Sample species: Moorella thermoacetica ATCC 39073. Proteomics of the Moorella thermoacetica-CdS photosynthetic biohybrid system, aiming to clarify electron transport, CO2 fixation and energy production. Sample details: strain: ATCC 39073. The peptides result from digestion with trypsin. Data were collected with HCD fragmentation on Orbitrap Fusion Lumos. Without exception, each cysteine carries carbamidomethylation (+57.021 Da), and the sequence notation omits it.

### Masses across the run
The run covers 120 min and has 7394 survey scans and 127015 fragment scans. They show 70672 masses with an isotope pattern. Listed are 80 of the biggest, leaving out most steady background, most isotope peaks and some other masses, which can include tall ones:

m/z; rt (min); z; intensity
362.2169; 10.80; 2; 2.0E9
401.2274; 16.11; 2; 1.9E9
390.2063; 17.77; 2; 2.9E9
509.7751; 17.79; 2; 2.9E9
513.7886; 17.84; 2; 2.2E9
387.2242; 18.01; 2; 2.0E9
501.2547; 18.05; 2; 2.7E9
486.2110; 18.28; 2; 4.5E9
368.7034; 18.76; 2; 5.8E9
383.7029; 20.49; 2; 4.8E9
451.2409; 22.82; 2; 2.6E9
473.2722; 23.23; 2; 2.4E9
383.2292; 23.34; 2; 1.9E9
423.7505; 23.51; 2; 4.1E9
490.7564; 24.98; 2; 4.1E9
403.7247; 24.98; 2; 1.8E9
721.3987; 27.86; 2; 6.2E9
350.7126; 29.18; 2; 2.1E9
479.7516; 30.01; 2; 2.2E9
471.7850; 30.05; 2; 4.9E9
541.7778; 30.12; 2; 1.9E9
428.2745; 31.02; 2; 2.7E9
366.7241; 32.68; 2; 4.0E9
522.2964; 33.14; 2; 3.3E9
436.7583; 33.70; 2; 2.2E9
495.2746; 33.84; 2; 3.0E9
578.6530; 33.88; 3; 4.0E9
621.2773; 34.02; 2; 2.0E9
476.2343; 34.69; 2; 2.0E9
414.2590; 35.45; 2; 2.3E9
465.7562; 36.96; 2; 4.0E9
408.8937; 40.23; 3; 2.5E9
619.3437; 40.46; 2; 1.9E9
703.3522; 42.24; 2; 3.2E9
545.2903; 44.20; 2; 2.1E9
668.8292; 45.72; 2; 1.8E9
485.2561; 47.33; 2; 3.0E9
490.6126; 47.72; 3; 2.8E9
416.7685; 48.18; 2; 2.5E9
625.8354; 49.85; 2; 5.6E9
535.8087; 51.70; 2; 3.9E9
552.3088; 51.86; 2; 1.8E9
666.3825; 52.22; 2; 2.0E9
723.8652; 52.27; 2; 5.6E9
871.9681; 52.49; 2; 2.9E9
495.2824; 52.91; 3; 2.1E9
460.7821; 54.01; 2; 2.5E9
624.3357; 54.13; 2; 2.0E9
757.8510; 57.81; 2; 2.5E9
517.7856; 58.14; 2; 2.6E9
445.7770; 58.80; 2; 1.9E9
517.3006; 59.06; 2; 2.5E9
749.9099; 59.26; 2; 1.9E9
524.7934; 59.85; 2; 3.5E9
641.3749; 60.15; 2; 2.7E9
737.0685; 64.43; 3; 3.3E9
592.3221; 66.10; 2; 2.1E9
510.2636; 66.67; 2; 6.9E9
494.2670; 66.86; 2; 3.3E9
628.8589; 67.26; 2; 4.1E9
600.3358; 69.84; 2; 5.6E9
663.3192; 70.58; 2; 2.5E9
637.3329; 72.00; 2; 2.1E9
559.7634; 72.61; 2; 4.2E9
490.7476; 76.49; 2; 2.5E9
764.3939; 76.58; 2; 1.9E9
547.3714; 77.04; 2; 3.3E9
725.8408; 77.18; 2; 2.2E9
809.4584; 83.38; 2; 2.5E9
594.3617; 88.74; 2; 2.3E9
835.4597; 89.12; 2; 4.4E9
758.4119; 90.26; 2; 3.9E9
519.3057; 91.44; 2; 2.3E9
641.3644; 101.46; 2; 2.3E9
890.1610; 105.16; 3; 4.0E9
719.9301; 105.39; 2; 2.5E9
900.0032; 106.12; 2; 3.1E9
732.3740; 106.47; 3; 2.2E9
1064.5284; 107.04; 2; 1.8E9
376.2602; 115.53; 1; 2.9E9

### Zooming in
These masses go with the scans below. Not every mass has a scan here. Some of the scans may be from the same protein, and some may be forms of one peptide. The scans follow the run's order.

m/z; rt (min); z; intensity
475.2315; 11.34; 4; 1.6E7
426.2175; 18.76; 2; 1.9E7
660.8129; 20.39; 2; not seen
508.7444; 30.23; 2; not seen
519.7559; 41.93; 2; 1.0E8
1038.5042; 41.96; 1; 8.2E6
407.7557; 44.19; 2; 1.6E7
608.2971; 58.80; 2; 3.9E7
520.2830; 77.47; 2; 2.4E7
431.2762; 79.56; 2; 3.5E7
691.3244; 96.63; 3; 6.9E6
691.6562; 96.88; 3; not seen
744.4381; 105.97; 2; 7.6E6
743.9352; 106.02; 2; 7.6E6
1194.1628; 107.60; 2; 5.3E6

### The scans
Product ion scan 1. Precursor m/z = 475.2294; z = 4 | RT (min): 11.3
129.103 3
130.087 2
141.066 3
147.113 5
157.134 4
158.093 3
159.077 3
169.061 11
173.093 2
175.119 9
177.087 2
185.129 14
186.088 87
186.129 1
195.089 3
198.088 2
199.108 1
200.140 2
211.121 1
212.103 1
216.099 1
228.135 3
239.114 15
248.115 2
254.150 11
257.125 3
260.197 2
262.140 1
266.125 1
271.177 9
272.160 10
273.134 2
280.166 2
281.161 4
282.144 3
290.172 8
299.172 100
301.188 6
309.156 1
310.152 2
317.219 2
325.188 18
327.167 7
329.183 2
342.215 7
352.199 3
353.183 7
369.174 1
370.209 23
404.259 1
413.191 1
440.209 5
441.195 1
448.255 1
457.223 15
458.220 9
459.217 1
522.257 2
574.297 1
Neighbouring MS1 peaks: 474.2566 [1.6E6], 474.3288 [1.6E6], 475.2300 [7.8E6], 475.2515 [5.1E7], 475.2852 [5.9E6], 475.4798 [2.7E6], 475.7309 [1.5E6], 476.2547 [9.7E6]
Interpreted peaks:
y1 +K: 147.113
y2 +D: 262.140
y4 +PY: 522.257
y6^3 +HH: 266.125
y1-H2O: 129.103
y1-NH3: 130.087
a2: 199.108
Best hit: PENEGQPRPPHHPYDK (40%)
From: Transposase (putative) YhgA-like domain-containing protein (Moth_0238, Q2RLW6), if the peptide is right

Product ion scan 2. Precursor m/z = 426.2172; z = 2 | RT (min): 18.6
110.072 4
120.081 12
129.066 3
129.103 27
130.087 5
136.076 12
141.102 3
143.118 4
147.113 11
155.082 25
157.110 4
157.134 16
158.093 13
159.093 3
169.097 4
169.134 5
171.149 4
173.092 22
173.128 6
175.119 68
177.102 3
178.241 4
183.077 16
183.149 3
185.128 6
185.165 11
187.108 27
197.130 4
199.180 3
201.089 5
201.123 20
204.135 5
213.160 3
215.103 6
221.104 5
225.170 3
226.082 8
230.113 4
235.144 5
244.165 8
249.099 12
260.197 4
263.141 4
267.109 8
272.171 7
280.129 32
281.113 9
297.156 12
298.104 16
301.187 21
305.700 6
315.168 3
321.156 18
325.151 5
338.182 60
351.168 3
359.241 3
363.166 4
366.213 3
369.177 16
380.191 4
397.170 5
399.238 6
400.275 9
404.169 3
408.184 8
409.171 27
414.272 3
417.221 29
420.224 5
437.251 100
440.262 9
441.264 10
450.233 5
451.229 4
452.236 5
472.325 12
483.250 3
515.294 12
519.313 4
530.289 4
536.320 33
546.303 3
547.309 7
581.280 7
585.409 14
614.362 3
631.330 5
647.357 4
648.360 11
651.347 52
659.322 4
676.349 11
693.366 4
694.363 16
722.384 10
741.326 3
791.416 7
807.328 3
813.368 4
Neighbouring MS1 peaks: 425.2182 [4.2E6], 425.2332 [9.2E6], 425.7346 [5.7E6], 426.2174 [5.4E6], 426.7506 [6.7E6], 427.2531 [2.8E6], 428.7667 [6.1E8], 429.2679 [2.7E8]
Interpreted peaks:
y1 +R: 175.119
y2 +Y: 338.182
y3 +V: 437.251
y4 +V: 536.320
y5 +D: 651.347
y6 +A: 722.384
b2 +EA: 201.089
y1-H2O: 157.110
y1-NH3: 158.093
y2-NH3: 321.156
y3-NH3: 420.224
b2-H2O: 183.077
b3-H2O: 298.104
b4-H2O: 397.170
a2: 173.092
immonium Y: 136.076
Best hit: EADVVYR (99%)
From: Transposase (putative) YhgA-like domain-containing protein (Moth_0238, Q2RLW6)
Likely also present: EHILLAR (2+, m/z 426.26): b2 267.109, y3 359.241, b3 380.191, y4 472.325, y5 585.409

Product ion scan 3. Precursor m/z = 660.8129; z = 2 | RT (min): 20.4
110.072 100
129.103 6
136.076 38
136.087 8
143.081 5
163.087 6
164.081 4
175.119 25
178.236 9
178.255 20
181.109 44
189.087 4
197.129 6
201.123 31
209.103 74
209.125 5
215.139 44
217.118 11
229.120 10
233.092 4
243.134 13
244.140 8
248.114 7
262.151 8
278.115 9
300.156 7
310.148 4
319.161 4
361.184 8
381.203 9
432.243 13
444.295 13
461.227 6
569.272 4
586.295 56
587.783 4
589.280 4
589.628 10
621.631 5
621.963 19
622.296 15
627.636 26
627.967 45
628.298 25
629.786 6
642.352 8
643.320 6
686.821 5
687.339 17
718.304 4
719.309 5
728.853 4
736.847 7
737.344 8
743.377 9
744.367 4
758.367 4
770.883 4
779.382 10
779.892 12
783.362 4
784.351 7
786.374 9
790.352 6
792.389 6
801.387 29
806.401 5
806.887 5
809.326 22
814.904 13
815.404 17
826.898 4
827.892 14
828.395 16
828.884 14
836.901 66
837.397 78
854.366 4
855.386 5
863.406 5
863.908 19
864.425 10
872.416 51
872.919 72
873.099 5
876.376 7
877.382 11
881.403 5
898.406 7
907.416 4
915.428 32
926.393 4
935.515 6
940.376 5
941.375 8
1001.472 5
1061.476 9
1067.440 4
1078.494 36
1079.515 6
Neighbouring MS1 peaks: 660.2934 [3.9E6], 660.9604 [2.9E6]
Interpreted peaks:
y1 +R: 175.119
y3 +GE: 361.184
y5 +PQ: 586.295
y6 +T: 687.339
y7 +N: 801.387
y8 +N: 915.428
y9 +Y: 1078.494
b2 +EI: 243.134
y5-NH3: 569.272
y8-NH3: 898.406
y10-NH3^2: 587.783
b6-NH3: 718.304
a2: 215.139
immonium Y: 136.076
Best hit: EIYNNTPQGER (99%)
From: Transposase (putative) YhgA-like domain-containing protein (Moth_0238, Q2RLW6)

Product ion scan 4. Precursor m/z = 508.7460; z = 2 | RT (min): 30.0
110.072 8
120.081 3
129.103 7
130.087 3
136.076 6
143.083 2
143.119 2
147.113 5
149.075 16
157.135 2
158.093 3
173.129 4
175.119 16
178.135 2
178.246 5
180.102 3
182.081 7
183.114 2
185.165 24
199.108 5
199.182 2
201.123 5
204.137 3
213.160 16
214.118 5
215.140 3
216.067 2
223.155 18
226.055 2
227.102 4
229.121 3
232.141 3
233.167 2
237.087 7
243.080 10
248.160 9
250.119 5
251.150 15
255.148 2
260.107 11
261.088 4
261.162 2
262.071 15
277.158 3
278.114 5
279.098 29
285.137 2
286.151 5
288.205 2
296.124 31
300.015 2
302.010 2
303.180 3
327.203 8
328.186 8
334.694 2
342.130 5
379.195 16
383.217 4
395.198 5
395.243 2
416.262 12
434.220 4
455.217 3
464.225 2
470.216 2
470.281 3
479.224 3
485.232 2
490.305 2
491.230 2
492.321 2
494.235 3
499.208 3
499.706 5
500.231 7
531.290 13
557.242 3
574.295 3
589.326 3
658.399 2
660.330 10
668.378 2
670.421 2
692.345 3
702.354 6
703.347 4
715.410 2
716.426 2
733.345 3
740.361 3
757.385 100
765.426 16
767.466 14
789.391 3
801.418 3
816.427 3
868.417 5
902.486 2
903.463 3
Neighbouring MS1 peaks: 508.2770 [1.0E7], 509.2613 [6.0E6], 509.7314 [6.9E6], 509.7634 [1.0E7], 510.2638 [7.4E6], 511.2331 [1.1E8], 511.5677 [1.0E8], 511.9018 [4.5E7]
Interpreted peaks:
y1 +R: 175.119
y2 +G: 232.141
y3 +A: 303.180
y4 +L: 416.262
y5 +D: 531.290
y6 +E: 660.330
y7 +P: 757.385
y7^2: 379.195
b2 +MQ: 260.107
y1-NH3: 158.093
y3-NH3: 286.151
y7-NH3: 740.361
y8-NH3: 868.417
y8-H2O^2: 434.220
b2-NH3: 243.080
prec-NH3^2: 500.231
internal-PED: 342.130
internal-PEDL: 455.217
Best hit: MQPEDLAGR (99%)
From: Transposase (putative) YhgA-like domain-containing protein (Moth_0238, Q2RLW6)

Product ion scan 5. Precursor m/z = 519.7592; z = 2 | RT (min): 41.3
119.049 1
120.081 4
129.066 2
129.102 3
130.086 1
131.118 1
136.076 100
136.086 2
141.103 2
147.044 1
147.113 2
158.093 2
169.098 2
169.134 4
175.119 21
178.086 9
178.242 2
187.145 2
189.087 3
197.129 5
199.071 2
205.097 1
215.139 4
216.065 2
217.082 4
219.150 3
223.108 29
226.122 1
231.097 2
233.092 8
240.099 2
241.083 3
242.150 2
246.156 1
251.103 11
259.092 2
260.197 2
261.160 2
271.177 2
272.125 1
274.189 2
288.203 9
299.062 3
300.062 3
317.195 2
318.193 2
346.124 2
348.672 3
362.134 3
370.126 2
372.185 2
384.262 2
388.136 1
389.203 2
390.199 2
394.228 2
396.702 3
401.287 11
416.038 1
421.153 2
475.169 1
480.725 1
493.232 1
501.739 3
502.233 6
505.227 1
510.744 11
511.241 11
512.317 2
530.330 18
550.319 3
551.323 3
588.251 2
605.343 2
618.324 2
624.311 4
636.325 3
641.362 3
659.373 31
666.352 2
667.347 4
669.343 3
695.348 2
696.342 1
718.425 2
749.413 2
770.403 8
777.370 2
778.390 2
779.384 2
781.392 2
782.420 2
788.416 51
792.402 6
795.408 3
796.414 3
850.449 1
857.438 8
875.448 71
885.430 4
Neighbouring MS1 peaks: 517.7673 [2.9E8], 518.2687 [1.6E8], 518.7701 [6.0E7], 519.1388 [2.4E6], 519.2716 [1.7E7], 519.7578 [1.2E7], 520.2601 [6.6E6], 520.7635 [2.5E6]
Interpreted peaks:
y1 +R: 175.119
y2 +I: 288.203
y3 +L: 401.287
y4 +E: 530.330
y5 +E: 659.373
y6 +E: 788.416
y7 +S: 875.448
b2 +YS: 251.103
y1-NH3: 158.093
y2-NH3: 271.177
y3-NH3: 384.262
y4-H2O: 512.317
y5-H2O: 641.362
y6-H2O: 770.403
y7-H2O: 857.438
b2-H2O: 233.092
b3-H2O: 362.134
a2: 223.108
prec-NH3^2: 511.241
internal-SE-CO: 189.087
internal-SE-H2O: 199.071
internal-SE: 217.082
internal-EE-CO: 231.097
internal-EE-H2O: 241.083
internal-EE: 259.092
internal-SEE: 346.124
internal-EEE-H2O: 370.126
internal-EEE: 388.136
internal-SEEE: 475.169
immonium Y: 136.076
Best hit: YSEEELIR (99%)
From: Transposase (putative) YhgA-like domain-containing protein (Moth_0238, Q2RLW6)

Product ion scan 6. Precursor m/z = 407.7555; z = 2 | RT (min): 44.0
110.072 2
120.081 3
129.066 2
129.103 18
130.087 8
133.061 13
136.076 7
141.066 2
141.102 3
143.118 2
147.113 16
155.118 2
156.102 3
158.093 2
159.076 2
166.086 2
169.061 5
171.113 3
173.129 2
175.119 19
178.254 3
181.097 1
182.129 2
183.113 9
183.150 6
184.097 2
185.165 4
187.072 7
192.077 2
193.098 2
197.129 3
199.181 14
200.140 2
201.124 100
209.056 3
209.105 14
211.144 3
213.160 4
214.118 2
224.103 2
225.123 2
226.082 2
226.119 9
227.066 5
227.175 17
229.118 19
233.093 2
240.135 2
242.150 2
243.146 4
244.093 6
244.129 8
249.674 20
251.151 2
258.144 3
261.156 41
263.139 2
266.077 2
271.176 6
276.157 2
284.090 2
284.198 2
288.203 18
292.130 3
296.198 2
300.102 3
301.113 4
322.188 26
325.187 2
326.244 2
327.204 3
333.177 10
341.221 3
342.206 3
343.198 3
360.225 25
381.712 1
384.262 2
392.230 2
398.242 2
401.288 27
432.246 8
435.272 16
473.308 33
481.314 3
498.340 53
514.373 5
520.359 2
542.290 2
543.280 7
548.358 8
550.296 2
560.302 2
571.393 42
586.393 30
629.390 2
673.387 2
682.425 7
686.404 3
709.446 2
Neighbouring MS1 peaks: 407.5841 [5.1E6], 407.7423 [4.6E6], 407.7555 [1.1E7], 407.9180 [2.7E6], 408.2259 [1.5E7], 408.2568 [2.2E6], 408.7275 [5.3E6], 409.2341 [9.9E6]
Interpreted peaks:
y1 +K: 147.113
y2 +N: 261.156
y3 +V: 360.225
y4 +L: 473.308
y5 +I: 586.393
b2 +DL: 229.118
b3 +I: 342.206
y1-H2O: 129.103
y1-NH3: 130.087
y2-H2O: 243.146
y2-NH3: 244.129
y3-NH3: 343.198
a2: 201.124
internal-ILV: 326.244
internal-LVN: 327.204
Best hit: DLILVNK (98%)
From: Transposase (putative) YhgA-like domain-containing protein (Moth_0238, Q2RLW6)

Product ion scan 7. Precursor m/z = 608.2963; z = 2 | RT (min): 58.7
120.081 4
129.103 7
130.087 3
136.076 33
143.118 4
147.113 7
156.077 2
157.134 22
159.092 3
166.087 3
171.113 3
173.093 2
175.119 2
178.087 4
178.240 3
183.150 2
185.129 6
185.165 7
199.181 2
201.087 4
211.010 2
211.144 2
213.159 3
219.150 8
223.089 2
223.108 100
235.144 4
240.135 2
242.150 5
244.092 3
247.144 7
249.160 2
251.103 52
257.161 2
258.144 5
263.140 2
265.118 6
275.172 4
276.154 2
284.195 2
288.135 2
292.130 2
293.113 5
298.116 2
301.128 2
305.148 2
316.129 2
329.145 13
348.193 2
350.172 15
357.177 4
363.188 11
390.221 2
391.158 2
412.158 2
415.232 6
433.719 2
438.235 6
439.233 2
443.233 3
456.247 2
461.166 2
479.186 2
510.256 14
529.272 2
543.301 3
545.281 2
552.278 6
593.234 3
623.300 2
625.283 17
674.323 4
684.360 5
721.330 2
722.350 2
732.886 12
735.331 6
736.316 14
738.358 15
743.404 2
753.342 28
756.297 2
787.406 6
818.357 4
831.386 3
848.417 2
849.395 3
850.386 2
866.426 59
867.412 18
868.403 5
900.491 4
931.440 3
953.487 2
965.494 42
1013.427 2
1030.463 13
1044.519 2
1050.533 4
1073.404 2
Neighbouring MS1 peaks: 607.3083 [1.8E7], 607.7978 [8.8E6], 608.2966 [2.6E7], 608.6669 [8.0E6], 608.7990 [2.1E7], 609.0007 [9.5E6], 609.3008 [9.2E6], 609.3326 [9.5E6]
Interpreted peaks:
y1 +K: 147.113
y2 +E: 276.154
y3 +S: 363.188
y4 +F: 510.256
y5 +D: 625.283
y6 +Q: 753.342
y7 +L: 866.426
y7^2: 433.719
y8 +V: 965.494
b2 +SY: 251.103
b3 +V: 350.172
y1-H2O: 129.103
y1-NH3: 130.087
y2-H2O: 258.144
y6-H2O: 735.331
y6-NH3: 736.316
y7-H2O: 848.417
y7-NH3: 849.395
a2: 223.108
internal-VL-CO: 185.165
internal-VL: 213.159
internal-YV-CO: 235.144
internal-LQ: 242.150
internal-QD: 244.092
internal-YV: 263.140
internal-LQD: 357.177
internal-VLQD: 456.247
immonium F: 120.081
immonium Y: 136.076
Best hit: SYVLQDFSEK (99%)
From: Transposase (putative) YhgA-like domain-containing protein (Moth_0238, Q2RLW6)
Likely also present: ALYEWNYQK (2+, m/z 607.80): b2 185.129, y2 275.172, b3 348.193, y3 438.235, y4 552.278, y5 738.358, y7 1030.463

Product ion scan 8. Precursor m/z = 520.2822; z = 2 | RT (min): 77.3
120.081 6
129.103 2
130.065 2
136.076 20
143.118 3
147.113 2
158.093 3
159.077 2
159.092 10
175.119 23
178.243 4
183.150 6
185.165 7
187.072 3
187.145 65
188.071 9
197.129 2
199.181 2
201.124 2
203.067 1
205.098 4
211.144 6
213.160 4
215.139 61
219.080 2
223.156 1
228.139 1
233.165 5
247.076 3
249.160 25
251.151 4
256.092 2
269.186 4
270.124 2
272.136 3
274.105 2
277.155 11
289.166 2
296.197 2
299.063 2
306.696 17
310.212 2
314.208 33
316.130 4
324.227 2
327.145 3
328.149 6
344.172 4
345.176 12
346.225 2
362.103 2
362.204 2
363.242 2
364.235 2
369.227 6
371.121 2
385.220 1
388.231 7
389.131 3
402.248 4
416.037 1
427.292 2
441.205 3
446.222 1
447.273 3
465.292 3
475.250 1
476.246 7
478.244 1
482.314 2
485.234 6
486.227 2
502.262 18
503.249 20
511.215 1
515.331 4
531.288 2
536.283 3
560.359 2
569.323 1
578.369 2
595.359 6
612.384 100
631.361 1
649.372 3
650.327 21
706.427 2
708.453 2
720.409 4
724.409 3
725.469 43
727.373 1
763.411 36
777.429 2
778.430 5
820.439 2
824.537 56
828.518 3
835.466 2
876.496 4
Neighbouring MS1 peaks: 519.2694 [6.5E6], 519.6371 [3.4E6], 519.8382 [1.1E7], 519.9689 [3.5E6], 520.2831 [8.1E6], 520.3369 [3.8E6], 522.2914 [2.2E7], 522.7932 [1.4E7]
Interpreted peaks:
y1 +R: 175.119
y2 +N: 289.166
y3 +V: 388.231
y5 +FD: 650.327
y6 +L: 763.411
y7 +L: 876.496
b2 +YL: 277.155
y1-NH3: 158.093
y2-NH3: 272.136
y4-NH3: 486.227
a2: 249.160
immonium F: 120.081
immonium Y: 136.076
Best hit: YLLFDVNR (99%)
From: Transposase (putative) YhgA-like domain-containing protein (Moth_0238, Q2RLW6)
Likely also present: TLVLPLINR (2+, m/z 519.84): b2 215.139, b3 314.208, y3 402.248, b4 427.292, y4 515.331, y5 612.384, y6 725.469, y7 824.537

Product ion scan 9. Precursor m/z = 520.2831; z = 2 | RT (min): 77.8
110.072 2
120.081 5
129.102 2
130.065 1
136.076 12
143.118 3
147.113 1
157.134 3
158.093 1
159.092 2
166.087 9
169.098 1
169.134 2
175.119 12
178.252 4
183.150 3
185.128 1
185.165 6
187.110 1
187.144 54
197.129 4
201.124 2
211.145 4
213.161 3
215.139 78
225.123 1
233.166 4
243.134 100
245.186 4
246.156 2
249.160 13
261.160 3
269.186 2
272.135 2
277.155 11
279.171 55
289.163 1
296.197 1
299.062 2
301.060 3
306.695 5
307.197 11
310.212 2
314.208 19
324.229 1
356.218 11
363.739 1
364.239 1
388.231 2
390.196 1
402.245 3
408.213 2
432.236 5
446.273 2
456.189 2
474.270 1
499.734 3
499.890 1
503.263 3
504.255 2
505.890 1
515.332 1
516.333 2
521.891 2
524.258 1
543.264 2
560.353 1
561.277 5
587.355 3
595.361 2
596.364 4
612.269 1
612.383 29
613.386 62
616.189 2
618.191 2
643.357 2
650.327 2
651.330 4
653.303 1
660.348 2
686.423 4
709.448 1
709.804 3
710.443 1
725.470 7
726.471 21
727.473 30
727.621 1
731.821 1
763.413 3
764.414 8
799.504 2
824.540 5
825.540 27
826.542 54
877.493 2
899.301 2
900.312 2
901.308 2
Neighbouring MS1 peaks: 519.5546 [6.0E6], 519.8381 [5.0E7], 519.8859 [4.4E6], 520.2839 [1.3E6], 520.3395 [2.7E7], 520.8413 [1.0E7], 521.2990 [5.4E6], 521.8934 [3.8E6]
The same precursor as scan 8. Shared peaks include scan 8's b2, y1, y2, y3, y5 and y6.
Interpreted peaks:
y1 +R: 175.119
y2 +N: 289.163
y3 +V: 388.231
y4 +D: 503.263
y5 +F: 650.327
y6 +L: 763.413
b2 +YL: 277.155
y1-NH3: 158.093
y2-NH3: 272.135
a2: 249.160
immonium F: 120.081
immonium Y: 136.076
Best hit: YLLFDVNR (90%)
From: Transposase (putative) YhgA-like domain-containing protein (Moth_0238, Q2RLW6)
Likely also present: TLVLPLINR (2+, m/z 519.84): b2 215.139, b3 314.208, y3 402.245, y4 515.332, y5 612.383, y6 725.470, y7 824.540

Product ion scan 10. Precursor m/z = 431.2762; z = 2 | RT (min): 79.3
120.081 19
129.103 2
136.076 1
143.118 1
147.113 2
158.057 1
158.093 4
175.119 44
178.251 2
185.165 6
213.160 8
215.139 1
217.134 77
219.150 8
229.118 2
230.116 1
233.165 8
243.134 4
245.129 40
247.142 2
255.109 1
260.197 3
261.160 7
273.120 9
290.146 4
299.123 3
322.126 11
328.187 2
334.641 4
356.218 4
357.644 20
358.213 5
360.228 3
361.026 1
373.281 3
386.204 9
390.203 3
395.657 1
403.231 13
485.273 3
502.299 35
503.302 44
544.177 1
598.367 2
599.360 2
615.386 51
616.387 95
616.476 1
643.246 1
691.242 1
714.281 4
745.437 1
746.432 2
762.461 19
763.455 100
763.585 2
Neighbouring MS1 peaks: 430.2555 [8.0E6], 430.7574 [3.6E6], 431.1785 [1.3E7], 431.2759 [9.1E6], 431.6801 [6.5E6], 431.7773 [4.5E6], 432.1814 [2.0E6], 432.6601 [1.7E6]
Interpreted peaks:
y1 +K: 147.113
y2 +L: 260.197
y3 +L: 373.281
b2 +VF: 247.142
b3 +L: 360.228
y1-H2O: 129.103
a2: 219.150
immonium F: 120.081
Best hit: VFLELLK (90%)
From: Transposase (putative) YhgA-like domain-containing protein (Moth_0238, Q2RLW6)

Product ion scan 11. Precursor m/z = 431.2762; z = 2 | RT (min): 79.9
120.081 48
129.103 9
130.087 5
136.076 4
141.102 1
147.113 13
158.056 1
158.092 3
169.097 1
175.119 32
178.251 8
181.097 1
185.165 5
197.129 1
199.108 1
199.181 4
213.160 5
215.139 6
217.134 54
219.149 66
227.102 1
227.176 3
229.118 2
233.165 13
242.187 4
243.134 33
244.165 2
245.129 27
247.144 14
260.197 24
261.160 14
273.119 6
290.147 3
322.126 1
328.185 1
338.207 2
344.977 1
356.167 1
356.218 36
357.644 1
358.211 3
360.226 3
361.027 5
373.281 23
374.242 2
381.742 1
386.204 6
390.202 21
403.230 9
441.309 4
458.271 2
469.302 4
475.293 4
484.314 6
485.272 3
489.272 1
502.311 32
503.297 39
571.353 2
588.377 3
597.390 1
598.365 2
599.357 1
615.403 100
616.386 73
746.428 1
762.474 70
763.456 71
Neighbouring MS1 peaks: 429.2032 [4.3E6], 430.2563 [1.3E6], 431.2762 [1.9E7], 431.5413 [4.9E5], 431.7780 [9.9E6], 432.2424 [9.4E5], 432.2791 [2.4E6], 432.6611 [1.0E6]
The same precursor as scan 10. The peaks in common include that scan's b2, b3, y1, y2 and y3.
Interpreted peaks:
y1 +K: 147.113
y2 +L: 260.197
y3 +L: 373.281
y5 +LE: 615.403
y6 +F: 762.474
y6^2: 381.742
b2 +VF: 247.144
b3 +L: 360.226
b4 +E: 489.272
y1-H2O: 129.103
y1-NH3: 130.087
y2-H2O: 242.187
y4-H2O: 484.314
a2: 219.149
internal-LEL-H2O: 338.207
internal-LEL: 356.218
internal-FLE: 390.202
internal-LELL: 469.302
immonium F: 120.081
Best hit: VFLELLK (99%)
From: Transposase (putative) YhgA-like domain-containing protein (Moth_0238, Q2RLW6)

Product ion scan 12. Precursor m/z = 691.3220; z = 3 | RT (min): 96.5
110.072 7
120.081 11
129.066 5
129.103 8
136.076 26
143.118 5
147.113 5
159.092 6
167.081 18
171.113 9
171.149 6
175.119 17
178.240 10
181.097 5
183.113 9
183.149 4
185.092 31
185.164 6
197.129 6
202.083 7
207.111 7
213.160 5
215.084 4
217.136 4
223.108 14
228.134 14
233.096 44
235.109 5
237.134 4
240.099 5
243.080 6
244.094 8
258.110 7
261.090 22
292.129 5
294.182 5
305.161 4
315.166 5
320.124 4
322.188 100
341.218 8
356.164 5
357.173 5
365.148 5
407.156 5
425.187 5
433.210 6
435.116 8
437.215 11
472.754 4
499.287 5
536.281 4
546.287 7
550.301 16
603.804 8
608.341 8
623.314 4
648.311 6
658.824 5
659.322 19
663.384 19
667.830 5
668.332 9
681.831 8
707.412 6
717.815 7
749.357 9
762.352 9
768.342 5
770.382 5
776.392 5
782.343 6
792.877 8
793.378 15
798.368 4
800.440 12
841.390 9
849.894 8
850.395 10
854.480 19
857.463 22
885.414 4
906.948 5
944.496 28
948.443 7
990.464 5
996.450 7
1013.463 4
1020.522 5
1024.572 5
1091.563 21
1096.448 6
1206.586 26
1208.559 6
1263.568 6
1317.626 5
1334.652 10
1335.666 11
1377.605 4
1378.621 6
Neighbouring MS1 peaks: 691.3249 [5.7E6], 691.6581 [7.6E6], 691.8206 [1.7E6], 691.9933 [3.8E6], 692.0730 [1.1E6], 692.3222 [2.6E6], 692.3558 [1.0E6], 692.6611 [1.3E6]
Interpreted peaks:
y1 +R: 175.119
y2 +F: 322.188
y3 +D: 437.215
y4 +L: 550.301
y5 +L: 663.384
y6 +H: 800.440
y7 +G: 857.463
y8 +S: 944.496
y8^2: 472.754
y9 +F: 1091.563
y9^2: 546.287
y10 +D: 1206.586
y10^2: 603.804
y11 +Q: 1334.652
y11^2: 667.830
y12^2 +Y: 749.357
y13^2 +S: 792.877
y14^2 +N: 849.894
y16^3 +ML: 648.311
b2 +EM: 261.090
y2-NH3: 305.161
y11-NH3: 1317.626
y11-H2O^2: 658.824
y11-NH3^2: 659.322
y14-NH3^2: 841.390
b2-H2O: 243.080
b3-H2O: 356.164
a2: 233.096
internal-NS: 202.083
internal-FS-CO: 207.111
internal-LN: 228.134
internal-FS: 235.109
internal-QD: 244.094
internal-YQ: 292.129
internal-LNS: 315.166
internal-NSY: 365.148
internal-YQD: 407.156
immonium H: 110.072
immonium F: 120.081
immonium Y: 136.076
y11^2+i: 668.332
y13^2+i: 793.378
y14^2+i: 850.395
y11+i: 1335.666
Best hit: EMLNSYQDFSGHLLDFR (99%)
From: Transposase (putative) YhgA-like domain-containing protein (Moth_0238, Q2RLW6)

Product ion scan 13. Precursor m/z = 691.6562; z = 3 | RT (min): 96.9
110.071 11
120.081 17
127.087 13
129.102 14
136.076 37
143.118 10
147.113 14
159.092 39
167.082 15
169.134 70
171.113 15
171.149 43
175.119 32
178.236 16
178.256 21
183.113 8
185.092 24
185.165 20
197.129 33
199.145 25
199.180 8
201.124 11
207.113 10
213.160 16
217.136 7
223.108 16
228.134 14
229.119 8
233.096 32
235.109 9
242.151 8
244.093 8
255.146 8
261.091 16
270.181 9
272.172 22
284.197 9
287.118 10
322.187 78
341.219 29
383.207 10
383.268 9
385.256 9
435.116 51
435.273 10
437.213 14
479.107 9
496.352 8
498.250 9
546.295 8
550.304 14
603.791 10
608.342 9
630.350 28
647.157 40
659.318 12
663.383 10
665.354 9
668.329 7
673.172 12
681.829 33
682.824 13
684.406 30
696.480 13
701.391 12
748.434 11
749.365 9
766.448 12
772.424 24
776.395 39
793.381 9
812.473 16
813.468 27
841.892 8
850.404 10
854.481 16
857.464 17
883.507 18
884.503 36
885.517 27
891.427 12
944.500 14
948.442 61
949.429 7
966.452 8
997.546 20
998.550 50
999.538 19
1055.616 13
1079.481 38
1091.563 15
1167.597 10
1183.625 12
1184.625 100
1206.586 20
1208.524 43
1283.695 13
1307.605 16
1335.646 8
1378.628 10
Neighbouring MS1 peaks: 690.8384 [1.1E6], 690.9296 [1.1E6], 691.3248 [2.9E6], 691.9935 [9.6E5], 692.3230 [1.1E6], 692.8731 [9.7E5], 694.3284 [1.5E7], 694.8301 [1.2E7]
Interpreted peaks:
y1 +R: 175.119
y2 +F: 322.187
y3 +D: 437.213
y4 +L: 550.304
y5 +L: 663.383
y7 +GH: 857.464
y8 +S: 944.500
y9 +F: 1091.563
y9^2: 546.295
y10 +D: 1206.586
y10^2: 603.791
y12^2 +YQ: 749.365
b2 +EM: 261.091
b16^2: 949.429
y11-NH3^2: 659.318
a2: 233.096
immonium H: 110.071
immonium F: 120.081
immonium Y: 136.076
Best hit: EMLNSYQDFSGHLLDFR selected as M+1 (70%) or EMLNSYQ[Deamidated]DFSGHLLDFR (15%) or EMLN[Deamidated]SYQDFSGHLLDFR (15%)
From: Transposase (putative) YhgA-like domain-containing protein (Moth_0238, Q2RLW6)

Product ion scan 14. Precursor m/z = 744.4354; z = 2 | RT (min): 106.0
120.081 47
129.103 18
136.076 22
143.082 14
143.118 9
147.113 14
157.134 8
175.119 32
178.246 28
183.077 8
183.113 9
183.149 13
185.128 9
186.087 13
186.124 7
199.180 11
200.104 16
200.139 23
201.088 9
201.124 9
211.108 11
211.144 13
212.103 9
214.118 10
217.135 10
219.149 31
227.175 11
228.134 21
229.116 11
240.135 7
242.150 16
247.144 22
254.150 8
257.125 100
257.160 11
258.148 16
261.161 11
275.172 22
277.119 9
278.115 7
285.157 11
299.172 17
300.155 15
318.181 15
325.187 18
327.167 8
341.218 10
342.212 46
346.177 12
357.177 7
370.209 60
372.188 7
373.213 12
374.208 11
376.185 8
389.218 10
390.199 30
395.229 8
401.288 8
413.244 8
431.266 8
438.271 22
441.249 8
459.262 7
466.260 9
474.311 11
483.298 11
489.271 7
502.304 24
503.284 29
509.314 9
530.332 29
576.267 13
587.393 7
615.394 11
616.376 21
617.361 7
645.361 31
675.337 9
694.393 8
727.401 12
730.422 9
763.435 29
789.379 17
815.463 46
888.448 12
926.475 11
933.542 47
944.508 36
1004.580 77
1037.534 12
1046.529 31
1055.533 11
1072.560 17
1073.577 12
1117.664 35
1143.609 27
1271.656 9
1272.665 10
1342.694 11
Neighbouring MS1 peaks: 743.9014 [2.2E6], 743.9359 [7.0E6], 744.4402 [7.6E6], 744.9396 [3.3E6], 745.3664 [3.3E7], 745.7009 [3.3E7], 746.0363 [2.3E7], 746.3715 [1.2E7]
Interpreted peaks:
y1 +K: 147.113
y2 +Q: 275.172
y3 +D: 390.199
y4 +L: 503.284
y6 +FL: 763.435
y8 +GI: 933.542
y9 +A: 1004.580
y10 +I: 1117.664
b2 +AA: 143.082
b3 +N: 257.125
b4 +L: 370.209
b5 +I: 483.298
y1-H2O: 129.103
y2-H2O: 257.160
y2-NH3: 258.148
y3-H2O: 372.188
a4: 342.212
internal-IAG: 242.150
internal-ANL: 299.172
internal-GIF: 318.181
internal-NLI: 341.218
internal-LDQ: 357.177
internal-AGIF: 389.218
internal-GIFL: 431.266
internal-FLLD: 489.271
immonium F: 120.081
Best hit: AANLIAGIFLLDQK selected as M+1 (99%)
From: Transposase (putative) YhgA-like domain-containing protein (Moth_0238, Q2RLW6)

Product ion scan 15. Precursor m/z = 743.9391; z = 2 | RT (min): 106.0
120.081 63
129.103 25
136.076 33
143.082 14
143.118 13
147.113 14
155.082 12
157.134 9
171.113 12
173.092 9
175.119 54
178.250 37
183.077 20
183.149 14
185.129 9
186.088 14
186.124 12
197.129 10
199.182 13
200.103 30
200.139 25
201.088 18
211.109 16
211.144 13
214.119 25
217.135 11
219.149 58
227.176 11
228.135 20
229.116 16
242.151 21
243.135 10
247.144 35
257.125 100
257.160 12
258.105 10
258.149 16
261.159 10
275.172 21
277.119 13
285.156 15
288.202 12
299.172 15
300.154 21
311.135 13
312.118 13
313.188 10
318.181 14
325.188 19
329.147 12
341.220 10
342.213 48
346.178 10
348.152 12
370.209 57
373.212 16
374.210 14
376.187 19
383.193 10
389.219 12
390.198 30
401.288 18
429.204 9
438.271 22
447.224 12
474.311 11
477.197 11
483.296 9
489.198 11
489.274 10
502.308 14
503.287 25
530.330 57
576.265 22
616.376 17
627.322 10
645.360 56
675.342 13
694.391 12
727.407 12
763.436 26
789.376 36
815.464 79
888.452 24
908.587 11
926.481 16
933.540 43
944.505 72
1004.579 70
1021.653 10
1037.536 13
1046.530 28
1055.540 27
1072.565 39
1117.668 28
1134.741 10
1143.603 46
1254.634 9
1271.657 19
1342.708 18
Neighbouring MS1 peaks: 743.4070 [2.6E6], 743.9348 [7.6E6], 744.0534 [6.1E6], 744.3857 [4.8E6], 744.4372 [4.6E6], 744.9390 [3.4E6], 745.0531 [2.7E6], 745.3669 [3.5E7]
Interpreted peaks:
y1 +K: 147.113
y2 +Q: 275.172
y3 +D: 390.198
y4 +L: 503.287
y6 +FL: 763.436
y8 +GI: 933.540
y9 +A: 1004.579
y10 +I: 1117.668
b2 +AA: 143.082
b3 +N: 257.125
b4 +L: 370.209
b5 +I: 483.296
y1-H2O: 129.103
y2-H2O: 257.160
y2-NH3: 258.149
a4: 342.213
internal-IAG: 242.151
internal-ANL: 299.172
internal-GIF: 318.181
internal-NLI: 341.220
internal-AGIF: 389.219
internal-FLLD: 489.274
immonium F: 120.081
Best hit: AANLIAGIFLLDQK (99%)
From: Transposase (putative) YhgA-like domain-containing protein (Moth_0238, Q2RLW6)

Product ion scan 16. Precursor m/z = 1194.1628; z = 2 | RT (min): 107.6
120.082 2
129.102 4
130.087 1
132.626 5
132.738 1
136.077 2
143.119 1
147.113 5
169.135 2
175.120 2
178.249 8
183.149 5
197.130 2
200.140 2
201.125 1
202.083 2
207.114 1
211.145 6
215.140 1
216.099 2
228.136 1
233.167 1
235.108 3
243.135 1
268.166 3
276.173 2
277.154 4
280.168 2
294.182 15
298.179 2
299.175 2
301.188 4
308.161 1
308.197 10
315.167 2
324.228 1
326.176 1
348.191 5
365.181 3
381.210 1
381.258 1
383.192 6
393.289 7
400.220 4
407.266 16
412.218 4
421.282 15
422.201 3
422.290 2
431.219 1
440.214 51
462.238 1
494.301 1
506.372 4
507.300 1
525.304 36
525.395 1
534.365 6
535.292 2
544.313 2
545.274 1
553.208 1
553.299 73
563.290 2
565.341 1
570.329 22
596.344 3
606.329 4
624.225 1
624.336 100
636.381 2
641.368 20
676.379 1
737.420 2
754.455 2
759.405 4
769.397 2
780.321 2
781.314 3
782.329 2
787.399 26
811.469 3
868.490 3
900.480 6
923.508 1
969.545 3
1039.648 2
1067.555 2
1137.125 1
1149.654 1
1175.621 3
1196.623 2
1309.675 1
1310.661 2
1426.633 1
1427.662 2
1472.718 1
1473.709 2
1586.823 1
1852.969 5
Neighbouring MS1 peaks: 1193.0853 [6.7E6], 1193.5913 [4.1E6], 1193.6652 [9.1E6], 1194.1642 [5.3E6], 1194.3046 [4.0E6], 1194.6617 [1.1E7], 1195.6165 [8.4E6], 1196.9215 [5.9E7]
Interpreted peaks:
y1 +K: 147.113
y2 +F: 294.182
y3 +S: 381.210
y4 +L: 494.301
y5 +A: 565.341
y6 +A: 636.381
y7 +T: 737.420
y8 +W: 923.508
y10 +GS: 1067.555
y13 +NGA: 1309.675
y14 +Y: 1472.718
y18: 1852.969
y22^2: 1137.125
b2 +LP: 211.145
b3 +P: 308.197
b4 +I: 421.282
b5 +I: 534.365
y1-H2O: 129.102
y1-NH3: 130.087
y2-H2O: 276.173
y2-NH3: 277.154
a2: 183.149
a4: 393.289
a5: 506.372
immonium F: 120.082
immonium Y: 136.077
y14+i: 1473.709
Best hit: LPPIIPAVLYNGAGSWTAALSFK selected as M+1 (90%)
From: Transposase (putative) YhgA-like domain-containing protein (Moth_0238, Q2RLW6)

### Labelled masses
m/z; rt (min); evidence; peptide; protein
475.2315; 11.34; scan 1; PENEGQPRPPHHPYDK (only a guess); Transposase (putative) YhgA-like domain-containing protein (Q2RLW6), if the peptide is right
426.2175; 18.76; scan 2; EADVVYR; Transposase (putative) YhgA-like domain-containing protein (Q2RLW6)
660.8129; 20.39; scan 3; EIYNNTPQGER; Transposase (putative) YhgA-like domain-containing protein (Q2RLW6)
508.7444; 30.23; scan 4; MQPEDLAGR; Transposase (putative) YhgA-like domain-containing protein (Q2RLW6)
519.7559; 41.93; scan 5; YSEEELIR; Transposase (putative) YhgA-like domain-containing protein (Q2RLW6)
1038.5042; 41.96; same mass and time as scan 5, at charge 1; YSEEELIR; Transposase (putative) YhgA-like domain-containing protein (Q2RLW6)
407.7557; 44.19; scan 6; DLILVNK; Transposase (putative) YhgA-like domain-containing protein (Q2RLW6)
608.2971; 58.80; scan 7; SYVLQDFSEK; Transposase (putative) YhgA-like domain-containing protein (Q2RLW6)
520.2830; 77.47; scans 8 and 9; YLLFDVNR; Transposase (putative) YhgA-like domain-containing protein (Q2RLW6)
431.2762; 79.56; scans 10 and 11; VFLELLK; Transposase (putative) YhgA-like domain-containing protein (Q2RLW6)
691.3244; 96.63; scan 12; EMLNSYQDFSGHLLDFR; Transposase (putative) YhgA-like domain-containing protein (Q2RLW6)
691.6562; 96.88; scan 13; EMLNSYQDFSGHLLDFR selected as M+1 (uncertain); Transposase (putative) YhgA-like domain-containing protein (Q2RLW6)
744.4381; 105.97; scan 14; AANLIAGIFLLDQK selected as M+1; Transposase (putative) YhgA-like domain-containing protein (Q2RLW6)
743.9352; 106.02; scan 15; AANLIAGIFLLDQK; Transposase (putative) YhgA-like domain-containing protein (Q2RLW6)
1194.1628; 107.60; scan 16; LPPIIPAVLYNGAGSWTAALSFK selected as M+1; Transposase (putative) YhgA-like domain-containing protein (Q2RLW6)

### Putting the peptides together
- Scans 2, 3, 4, 5, 6, 7, 8, 9, 10, 11, 12, 13, 14, 15 and 16: 11 peptides of Transposase (putative) YhgA-like domain-containing protein (Moth_0238, Q2RLW6). These scans cover residues 28-34, 49-72, 110-120 and 127-205 of its 344 residues. Scan 1 may belong here too.